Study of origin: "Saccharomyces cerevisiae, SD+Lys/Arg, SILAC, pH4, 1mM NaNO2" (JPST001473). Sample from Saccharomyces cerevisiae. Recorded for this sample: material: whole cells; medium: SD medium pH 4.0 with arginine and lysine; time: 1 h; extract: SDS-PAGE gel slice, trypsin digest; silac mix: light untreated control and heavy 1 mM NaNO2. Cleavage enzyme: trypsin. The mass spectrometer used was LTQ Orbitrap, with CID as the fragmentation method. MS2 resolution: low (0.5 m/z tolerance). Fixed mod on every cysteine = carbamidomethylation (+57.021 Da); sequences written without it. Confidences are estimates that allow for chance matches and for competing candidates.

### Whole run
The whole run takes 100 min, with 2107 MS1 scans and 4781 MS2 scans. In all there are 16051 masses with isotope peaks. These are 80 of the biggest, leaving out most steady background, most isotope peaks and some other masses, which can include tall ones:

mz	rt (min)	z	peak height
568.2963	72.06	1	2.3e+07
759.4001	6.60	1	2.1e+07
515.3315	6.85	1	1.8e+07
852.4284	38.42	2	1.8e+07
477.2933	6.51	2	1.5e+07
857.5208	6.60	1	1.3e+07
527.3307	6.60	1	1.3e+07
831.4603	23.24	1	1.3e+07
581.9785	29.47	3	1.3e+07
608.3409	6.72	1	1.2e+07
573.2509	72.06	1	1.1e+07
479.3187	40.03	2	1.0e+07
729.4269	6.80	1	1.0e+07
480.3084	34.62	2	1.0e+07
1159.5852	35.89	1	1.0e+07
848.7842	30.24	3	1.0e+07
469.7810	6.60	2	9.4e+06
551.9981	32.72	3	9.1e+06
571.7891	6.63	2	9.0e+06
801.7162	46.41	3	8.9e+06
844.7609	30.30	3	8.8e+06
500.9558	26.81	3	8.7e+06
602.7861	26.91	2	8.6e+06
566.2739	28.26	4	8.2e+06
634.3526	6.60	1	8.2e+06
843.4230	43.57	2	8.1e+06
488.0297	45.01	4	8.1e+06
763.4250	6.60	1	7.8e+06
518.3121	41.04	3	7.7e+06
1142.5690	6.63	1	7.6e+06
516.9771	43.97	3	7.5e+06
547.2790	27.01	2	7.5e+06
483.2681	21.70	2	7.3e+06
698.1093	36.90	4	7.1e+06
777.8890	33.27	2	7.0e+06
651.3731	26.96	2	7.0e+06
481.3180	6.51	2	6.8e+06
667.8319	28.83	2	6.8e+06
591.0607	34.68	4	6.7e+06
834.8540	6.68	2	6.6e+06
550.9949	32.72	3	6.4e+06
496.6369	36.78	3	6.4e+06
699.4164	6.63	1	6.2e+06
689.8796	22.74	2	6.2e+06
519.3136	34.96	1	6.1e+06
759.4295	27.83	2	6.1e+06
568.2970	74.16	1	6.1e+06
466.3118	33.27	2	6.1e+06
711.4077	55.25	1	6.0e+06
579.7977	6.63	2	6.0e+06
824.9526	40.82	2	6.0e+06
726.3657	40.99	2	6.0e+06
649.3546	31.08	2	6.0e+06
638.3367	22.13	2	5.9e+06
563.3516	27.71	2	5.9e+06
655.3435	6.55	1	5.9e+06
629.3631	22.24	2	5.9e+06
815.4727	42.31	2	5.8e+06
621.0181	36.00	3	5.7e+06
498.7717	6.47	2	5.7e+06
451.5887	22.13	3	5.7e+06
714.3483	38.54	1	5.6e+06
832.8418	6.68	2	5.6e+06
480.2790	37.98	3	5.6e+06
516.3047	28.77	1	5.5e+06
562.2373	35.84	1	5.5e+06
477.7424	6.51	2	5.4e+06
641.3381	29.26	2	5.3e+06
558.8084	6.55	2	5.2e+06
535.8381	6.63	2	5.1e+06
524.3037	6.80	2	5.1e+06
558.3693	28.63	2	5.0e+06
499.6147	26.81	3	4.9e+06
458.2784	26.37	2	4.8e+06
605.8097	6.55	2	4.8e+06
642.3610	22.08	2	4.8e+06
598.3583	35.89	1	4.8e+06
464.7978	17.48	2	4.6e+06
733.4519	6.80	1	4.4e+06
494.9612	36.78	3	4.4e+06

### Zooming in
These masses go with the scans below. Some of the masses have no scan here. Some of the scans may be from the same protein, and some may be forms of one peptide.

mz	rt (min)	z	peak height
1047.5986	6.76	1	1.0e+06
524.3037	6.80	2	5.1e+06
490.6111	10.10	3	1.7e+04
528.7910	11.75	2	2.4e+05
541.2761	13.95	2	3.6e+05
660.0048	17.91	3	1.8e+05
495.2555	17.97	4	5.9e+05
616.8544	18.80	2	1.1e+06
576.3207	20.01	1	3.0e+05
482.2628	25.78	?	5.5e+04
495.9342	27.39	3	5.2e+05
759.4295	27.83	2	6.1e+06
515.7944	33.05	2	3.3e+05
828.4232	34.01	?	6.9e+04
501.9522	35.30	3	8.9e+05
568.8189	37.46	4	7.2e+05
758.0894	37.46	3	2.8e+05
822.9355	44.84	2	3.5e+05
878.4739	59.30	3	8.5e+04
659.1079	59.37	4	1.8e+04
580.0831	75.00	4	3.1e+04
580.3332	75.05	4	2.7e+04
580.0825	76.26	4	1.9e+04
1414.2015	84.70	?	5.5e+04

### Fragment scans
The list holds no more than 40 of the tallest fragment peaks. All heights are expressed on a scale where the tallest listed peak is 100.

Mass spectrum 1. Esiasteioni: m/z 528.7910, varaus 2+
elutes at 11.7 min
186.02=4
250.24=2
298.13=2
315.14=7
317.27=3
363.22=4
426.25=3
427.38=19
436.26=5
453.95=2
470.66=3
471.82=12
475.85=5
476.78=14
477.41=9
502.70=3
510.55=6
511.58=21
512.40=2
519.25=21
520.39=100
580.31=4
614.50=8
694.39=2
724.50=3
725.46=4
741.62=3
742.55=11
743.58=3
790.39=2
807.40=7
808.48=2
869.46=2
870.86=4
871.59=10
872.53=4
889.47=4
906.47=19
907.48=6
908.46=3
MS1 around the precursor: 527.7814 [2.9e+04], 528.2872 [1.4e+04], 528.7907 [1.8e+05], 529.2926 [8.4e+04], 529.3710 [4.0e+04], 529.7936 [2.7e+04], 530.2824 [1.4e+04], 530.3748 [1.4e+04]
Likeliest peptide: NAEQHNLVK(+4)
Chance of being right: 0.99
Peaks accounted for:
  186.02 b2
  250.24 y2
  298.13 b3-NH3
  315.14 b3
  426.25 b4-NH3
  427.38 y7-H2O++
  436.26 y7++
  471.82 y8++
  477.41 y4
  580.31 b5
  614.50 y5
  694.39 b6
  724.50 y6-H2O
  725.46 y6-NH3
  742.55 y6
  743.58 y6 13C
  790.39 b7-NH3
  807.40 b7
  808.48 b7 13C
  871.59 y7
  872.53 y7 13C
  889.47 b8-NH3
  906.47 b8
  907.48 b8 13C

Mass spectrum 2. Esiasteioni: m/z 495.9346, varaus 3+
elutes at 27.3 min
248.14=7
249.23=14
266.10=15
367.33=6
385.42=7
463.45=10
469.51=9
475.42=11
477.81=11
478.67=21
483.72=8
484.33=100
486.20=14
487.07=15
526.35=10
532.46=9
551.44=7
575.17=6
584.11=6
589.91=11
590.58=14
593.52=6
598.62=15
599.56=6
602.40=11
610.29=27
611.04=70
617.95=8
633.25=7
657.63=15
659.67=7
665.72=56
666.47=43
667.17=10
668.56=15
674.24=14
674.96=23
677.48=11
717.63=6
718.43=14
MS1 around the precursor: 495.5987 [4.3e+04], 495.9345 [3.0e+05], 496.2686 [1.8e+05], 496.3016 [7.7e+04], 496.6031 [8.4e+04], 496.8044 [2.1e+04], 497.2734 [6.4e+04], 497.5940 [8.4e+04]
Likeliest peptide: HQAGK(+4)NQWFFSK(+4)
Chance of being right: 0.99
Peaks accounted for:
  248.14 b2-H2O
  249.23 b2-NH3
  266.10 b2
  367.33 y3-H2O
  385.42 y3
  477.81 b8++
  526.35 b5
  532.46 y4
  551.44 b9++
  611.04 y10++
  668.56 b11++
  674.96 y11++
  718.43 y5

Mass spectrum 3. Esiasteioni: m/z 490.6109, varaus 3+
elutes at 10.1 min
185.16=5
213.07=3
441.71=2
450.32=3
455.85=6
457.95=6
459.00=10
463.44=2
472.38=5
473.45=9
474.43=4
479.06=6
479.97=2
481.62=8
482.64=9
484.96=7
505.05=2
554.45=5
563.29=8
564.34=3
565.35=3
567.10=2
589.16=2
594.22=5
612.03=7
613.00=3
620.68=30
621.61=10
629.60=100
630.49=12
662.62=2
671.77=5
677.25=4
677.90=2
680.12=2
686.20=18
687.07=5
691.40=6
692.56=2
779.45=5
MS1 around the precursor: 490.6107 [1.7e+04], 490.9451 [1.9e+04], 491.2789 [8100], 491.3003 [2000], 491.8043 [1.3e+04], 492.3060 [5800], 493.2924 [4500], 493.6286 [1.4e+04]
Likeliest peptide: VIARNPQKTNNSK
Chance of being right: 0.99
Peaks accounted for:
  185.16 a2
  213.07 b2
  459.00 y8++
  505.05 b9++
  554.45 b5
  563.29 y5
  564.34 y5 13C
  629.60 y11++
  662.62 b12++
  686.20 y12++
  691.40 y6
  692.56 y6 13C
  779.45 b7

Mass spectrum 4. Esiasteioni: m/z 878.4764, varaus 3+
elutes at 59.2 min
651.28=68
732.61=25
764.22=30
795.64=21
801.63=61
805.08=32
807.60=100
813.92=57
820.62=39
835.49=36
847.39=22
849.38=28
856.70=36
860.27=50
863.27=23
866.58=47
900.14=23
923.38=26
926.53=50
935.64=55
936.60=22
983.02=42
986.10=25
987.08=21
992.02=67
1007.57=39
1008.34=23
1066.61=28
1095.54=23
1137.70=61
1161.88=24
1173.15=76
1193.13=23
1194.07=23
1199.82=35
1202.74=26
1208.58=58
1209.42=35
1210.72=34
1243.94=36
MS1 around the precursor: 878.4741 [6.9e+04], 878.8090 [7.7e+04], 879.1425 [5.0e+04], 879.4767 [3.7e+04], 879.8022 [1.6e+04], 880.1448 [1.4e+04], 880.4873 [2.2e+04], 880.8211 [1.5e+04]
Likeliest peptide: AAAPPPVRLFGVEGTYATALYQAAAK
Chance of being right: 0.99
Peaks accounted for:
  651.28 y6
  732.61 b15++
  764.22 y7
  807.60 y16++ or y23+++
  813.92 b16++
  835.49 y8
  849.38 b17++
  900.14 b18++
  935.64 b19++
  992.02 b20++
  1007.57 y10
  1137.70 b22++
  1173.15 b23++
  1208.58 b24++
  1210.72 y23++
  1243.94 b25++

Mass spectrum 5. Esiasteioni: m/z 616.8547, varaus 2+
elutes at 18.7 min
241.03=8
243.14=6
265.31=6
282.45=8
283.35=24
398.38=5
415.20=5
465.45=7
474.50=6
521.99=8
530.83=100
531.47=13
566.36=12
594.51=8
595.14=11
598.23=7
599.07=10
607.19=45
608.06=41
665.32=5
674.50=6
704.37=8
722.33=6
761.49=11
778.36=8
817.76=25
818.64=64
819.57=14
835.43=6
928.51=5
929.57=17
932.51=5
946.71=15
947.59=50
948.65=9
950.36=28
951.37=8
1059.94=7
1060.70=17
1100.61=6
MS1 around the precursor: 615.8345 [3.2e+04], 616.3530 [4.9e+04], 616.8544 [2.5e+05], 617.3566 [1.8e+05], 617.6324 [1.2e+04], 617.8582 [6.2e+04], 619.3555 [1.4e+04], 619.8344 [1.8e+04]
Likeliest peptide: TALEFAKSLPR
Chance of being right: 0.99
Peaks accounted for:
  415.20 b4
  465.45 y8-H2O++
  474.50 y8++
  521.99 y9-H2O++
  530.83 y9++
  566.36 y10++
  761.49 b7
  818.64 y7
  819.57 y7 13C
  929.57 y8-H2O
  947.59 y8
  948.65 y8 13C
  1060.70 y9

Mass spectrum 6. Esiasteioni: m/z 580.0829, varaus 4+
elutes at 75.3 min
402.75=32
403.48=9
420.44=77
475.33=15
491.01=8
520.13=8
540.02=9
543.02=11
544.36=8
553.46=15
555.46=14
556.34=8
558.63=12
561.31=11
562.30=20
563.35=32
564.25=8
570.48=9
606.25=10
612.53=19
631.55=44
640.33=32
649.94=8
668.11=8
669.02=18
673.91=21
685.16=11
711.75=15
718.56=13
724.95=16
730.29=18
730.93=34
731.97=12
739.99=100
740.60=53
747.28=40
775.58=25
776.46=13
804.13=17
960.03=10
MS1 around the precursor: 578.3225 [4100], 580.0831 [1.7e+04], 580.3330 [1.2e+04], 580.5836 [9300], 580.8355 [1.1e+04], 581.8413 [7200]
Likeliest peptide: KGLTPSQIGVLLRDAHGVTQAR
Chance of being right: 0.99
Peaks accounted for:
  420.44 y8++
  475.33 y4
  563.35 b16+++
  612.53 y11++
  631.55 y6
  640.33 y18+++
  669.02 y12++
  711.75 y20+++
  718.56 y13++
  739.99 b14++
  747.28 y14++
  775.58 b15++
  960.03 y18++

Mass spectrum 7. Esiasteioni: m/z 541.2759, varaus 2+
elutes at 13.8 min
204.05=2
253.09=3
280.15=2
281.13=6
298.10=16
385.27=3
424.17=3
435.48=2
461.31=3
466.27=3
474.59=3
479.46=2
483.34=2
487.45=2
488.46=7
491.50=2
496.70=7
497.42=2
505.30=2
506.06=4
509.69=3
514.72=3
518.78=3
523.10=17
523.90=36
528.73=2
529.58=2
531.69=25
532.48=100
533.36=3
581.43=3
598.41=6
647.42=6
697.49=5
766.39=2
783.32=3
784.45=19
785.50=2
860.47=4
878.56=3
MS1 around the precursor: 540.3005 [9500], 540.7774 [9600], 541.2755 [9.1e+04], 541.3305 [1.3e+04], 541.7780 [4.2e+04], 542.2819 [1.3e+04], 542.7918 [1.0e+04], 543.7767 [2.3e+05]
Likeliest peptide: CHSVYK(+4)VNA
Chance of being right: 0.99
Peaks accounted for:
  204.05 y2
  280.15 b2-H2O
  298.10 b2
  385.27 b3
  435.48 y4
  466.27 b4-H2O
  532.48 precursor-H2O++
  581.43 y5-NH3
  598.41 y5
  647.42 b5
  697.49 y6
  766.39 y7-H2O
  784.45 y7
  785.50 y7 13C
  860.47 b7-H2O
  878.56 b7

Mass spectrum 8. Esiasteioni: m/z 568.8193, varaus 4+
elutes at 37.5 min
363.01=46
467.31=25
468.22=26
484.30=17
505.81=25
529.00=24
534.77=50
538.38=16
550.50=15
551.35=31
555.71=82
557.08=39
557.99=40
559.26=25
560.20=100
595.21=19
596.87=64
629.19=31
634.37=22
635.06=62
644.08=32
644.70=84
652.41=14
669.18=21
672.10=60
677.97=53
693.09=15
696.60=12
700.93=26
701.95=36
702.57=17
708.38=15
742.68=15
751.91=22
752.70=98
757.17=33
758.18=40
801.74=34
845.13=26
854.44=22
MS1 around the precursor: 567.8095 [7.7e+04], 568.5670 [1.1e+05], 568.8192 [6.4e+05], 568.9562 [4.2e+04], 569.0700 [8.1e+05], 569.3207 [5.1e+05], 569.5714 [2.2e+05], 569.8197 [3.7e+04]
Likeliest peptide: QLENVSSNIVK(+4)NAEQHNLVK(+4)
Chance of being right: 0.99
Peaks accounted for:
  467.31 b4-H2O
  468.22 b4-NH3
  505.81 y13+++
  534.77 y14+++
  595.21 y10++
  596.87 y16+++
  635.06 y17+++
  644.70 y11++
  677.97 y18+++
  700.93 y12++
  708.38 b19+++
  742.68 y6
  758.18 y13++
  801.74 y14++
  845.13 y15++
  854.44 b8-H2O or y7-NH3

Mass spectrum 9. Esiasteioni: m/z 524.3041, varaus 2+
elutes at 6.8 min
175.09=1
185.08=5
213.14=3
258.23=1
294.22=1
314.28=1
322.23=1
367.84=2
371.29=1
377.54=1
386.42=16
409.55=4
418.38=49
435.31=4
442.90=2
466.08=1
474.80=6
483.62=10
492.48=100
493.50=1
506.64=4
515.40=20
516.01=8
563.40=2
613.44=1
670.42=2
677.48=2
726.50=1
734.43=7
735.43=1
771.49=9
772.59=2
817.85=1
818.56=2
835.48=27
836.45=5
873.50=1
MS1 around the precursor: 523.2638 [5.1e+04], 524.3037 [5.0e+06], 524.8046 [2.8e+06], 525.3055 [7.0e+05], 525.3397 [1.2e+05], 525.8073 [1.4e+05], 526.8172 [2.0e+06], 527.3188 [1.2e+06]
Likeliest peptide: VITGNKIM(ox)R
Chance of being right: 0.99
Peaks accounted for:
  185.08 a2
  213.14 b2
  322.23 y2
  367.84 y6++
  371.29 b4
  418.38 y7++
  435.31 y3
  474.80 y8++
  515.40 precursor-H2O++
  613.44 b6
  677.48 y5
  726.50 b7
  734.43 y6
  735.43 y6 13C
  818.56 y7-NH3
  835.48 y7
  836.45 y7 13C
  873.50 b8

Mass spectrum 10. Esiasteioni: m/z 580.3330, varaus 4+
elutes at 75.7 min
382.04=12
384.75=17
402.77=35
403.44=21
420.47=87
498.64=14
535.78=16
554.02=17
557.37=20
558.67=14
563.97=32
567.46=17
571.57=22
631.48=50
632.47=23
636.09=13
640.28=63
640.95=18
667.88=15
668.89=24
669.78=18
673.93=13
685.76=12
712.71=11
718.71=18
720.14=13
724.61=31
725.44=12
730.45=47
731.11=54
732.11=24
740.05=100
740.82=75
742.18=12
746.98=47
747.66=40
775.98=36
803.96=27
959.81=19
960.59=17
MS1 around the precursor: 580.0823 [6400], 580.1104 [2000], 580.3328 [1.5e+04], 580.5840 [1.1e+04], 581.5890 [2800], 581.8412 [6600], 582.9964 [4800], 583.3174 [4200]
Likeliest peptide: KGLTPSQIGVLLRDAHGVTQAR isolated at M+1
Chance of being right: 0.60
Other possibilities: KGLTPSQ(deam)IGVLLRDAHGVTQAR - 0.15
Fragments explained for the leading candidate:
  384.75 y7++
  420.47 y8++
  631.48 y6
  632.47 y6 13C
  640.28 y18+++
  668.89 y12++
  718.71 y13++
  730.45 y21+++
  740.05 b14++
  746.98 y14++
  803.96 y15++
  959.81 y18++

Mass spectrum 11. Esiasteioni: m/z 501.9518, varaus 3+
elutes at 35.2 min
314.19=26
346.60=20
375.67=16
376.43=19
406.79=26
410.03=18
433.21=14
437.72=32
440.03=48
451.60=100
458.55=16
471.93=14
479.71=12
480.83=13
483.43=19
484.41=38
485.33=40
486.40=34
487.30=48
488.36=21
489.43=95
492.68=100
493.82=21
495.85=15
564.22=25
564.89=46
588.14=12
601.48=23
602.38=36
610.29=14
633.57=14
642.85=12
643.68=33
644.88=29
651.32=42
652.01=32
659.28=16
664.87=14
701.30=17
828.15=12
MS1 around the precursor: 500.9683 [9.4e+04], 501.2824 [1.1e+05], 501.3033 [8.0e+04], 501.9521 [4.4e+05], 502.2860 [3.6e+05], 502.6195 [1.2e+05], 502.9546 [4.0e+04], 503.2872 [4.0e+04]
Likeliest peptide: unassigned

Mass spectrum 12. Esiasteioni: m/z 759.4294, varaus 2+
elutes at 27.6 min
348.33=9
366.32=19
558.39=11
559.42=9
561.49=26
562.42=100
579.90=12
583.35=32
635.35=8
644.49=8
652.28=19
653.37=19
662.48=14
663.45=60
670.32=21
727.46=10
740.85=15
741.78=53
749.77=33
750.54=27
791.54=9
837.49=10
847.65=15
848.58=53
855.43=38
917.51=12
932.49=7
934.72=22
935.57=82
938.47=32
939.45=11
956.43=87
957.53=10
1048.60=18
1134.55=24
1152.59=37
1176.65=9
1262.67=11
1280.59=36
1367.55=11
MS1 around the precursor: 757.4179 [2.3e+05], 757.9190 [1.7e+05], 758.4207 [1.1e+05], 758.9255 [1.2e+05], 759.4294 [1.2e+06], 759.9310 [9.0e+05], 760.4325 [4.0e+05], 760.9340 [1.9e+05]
Likeliest peptide: no confident match

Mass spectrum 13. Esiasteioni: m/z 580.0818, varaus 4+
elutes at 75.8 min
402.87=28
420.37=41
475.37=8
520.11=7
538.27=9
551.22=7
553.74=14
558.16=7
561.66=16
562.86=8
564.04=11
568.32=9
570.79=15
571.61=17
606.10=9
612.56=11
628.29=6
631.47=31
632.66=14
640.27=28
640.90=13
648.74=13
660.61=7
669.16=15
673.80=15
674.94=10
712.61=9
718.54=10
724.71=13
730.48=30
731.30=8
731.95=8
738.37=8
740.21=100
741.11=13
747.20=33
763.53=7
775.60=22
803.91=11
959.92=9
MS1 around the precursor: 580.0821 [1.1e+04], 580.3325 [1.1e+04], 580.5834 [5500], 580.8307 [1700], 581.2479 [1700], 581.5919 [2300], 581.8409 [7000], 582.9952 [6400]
Same precursor as scan 6. Shared peaks include scan 6's y6, y8++, y11++, y12++, y13++, y14++, y18++ and y18+++.
Likeliest peptide: KGLTPSQIGVLLRDAHGVTQAR
Chance of being right: 0.99
Peaks accounted for:
  420.37 y8++
  475.37 y4
  612.56 y11++
  631.47 y6
  632.66 y6 13C
  640.27 y18+++
  669.16 y12++
  718.54 y13++
  730.48 y21+++
  740.21 b14++
  747.20 y14++
  775.60 b15++
  803.91 y15++
  959.92 y18++

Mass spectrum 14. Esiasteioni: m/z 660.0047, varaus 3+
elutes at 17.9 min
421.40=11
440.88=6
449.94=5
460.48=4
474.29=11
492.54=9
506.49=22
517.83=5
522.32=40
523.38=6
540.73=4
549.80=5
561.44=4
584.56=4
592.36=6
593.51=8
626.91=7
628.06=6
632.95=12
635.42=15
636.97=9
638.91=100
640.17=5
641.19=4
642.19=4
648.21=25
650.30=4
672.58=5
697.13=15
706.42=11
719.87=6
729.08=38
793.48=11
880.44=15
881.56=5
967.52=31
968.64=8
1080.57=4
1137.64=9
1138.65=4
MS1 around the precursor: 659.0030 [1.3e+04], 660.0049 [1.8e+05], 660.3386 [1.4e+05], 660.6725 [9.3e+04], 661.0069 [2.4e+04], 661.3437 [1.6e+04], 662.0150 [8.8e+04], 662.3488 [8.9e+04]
Likeliest peptide: GRM(ox)HSAGKGISSSAIPYSR
Chance of being right: 0.98
Peaks accounted for:
  421.40 b8++
  449.94 b9++
  506.49 b10++
  522.32 y4
  523.38 y4 13C
  549.80 b11++
  593.51 b12++
  635.42 y5
  636.97 b13++
  672.58 b14++
  706.42 y6
  719.87 b15-H2O++
  729.08 b15++
  793.48 y7
  880.44 y8 or b9-H2O
  967.52 y9
  968.64 y9 13C
  1137.64 y11
  1138.65 y11 13C

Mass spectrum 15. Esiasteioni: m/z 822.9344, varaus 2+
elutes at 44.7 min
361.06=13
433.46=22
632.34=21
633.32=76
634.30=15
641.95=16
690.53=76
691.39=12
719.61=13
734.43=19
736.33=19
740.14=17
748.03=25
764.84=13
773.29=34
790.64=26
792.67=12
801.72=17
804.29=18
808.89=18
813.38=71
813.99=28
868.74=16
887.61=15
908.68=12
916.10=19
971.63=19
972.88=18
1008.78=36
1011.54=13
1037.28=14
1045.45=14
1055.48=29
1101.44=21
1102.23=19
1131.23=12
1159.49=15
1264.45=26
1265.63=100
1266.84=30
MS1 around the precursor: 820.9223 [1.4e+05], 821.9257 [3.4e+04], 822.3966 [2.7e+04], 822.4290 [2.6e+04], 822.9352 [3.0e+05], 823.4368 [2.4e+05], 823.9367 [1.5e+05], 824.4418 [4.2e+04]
Likeliest peptide: unassigned

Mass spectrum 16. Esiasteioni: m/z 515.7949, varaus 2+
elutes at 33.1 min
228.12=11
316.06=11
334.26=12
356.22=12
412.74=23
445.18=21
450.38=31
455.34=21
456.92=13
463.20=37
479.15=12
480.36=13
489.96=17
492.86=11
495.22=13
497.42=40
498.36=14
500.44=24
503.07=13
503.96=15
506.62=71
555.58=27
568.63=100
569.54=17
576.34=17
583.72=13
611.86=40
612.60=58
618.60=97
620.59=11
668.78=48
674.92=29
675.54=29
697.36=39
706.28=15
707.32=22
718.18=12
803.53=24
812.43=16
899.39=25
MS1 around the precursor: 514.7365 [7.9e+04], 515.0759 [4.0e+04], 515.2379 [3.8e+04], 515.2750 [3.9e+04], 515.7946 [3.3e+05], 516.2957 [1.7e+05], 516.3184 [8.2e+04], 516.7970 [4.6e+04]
Likeliest peptide: LNKVLEDSI
Chance of being right: 0.99
Peaks accounted for:
  228.12 b2
  334.26 y3
  356.22 b3
  445.18 y4-H2O
  450.38 b8++ or y8-H2O++
  455.34 b4
  463.20 y4
  506.62 precursor-H2O++
  568.63 b5
  569.54 b5 13C
  576.34 y5
  675.54 y6
  697.36 b6
  803.53 y7
  812.43 b7
  899.39 b8

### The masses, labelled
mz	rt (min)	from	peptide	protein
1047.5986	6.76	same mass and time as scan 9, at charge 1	VITGNKIM(ox)R	RPS13
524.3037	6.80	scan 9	VITGNKIM(ox)R	RPS13
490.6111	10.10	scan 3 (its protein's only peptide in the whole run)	VIARNPQKTNNSK	TY1A-DR6 (or a close relative) (rests on one peptide)
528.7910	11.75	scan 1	NAEQHNLVK(+4)	RPS20
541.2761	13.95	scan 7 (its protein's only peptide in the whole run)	CHSVYK(+4)VNA	RPS31 (rests on one peptide)
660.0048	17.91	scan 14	GRM(ox)HSAGKGISSSAIPYSR	RPS13
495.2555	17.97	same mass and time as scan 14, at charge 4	GRM(ox)HSAGKGISSSAIPYSR	RPS13
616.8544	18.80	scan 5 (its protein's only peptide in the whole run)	TALEFAKSLPR	IMD3 (rests on one peptide)
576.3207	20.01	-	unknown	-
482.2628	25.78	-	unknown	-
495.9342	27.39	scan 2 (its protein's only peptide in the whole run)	HQAGK(+4)NQWFFSK(+4)	RPL27A (or a close relative) (rests on one peptide)
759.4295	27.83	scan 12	unknown	-
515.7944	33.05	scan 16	LNKVLEDSI	ATP5
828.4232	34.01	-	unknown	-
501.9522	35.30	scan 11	unknown	-
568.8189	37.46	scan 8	QLENVSSNIVK(+4)NAEQHNLVK(+4)	RPS20
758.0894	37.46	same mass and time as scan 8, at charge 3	QLENVSSNIVK(+4)NAEQHNLVK(+4)	RPS20
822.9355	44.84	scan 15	unknown	-
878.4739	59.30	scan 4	AAAPPPVRLFGVEGTYATALYQAAAK	ATP5
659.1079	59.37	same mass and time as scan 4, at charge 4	AAAPPPVRLFGVEGTYATALYQAAAK	ATP5
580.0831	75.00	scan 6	KGLTPSQIGVLLRDAHGVTQAR	RPS13
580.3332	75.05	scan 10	KGLTPSQIGVLLRDAHGVTQAR isolated at M+1 (uncertain)	RPS13, if the peptide is right
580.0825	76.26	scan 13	KGLTPSQIGVLLRDAHGVTQAR	RPS13
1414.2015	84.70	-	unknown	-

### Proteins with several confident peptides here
- Scans 1 and 8: 2 peptides of Small ribosomal subunit protein uS10 (RPS20, P38701). These scans cover residues 33-52 of its 121 residues.
- Scans 4 and 16: 2 peptides of ATP synthase subunit 5, mitochondrial (ATP5, P09457). These scans cover residues 21-46 and 204-212 of its 212 residues.
- Scans 6, 9, 13 and 14: 3 peptides of Small ribosomal subunit protein uS15 (RPS13, P05756). These scans cover residues 2-20 and 43-73 of its 151 residues. Scan 10 may belong here too.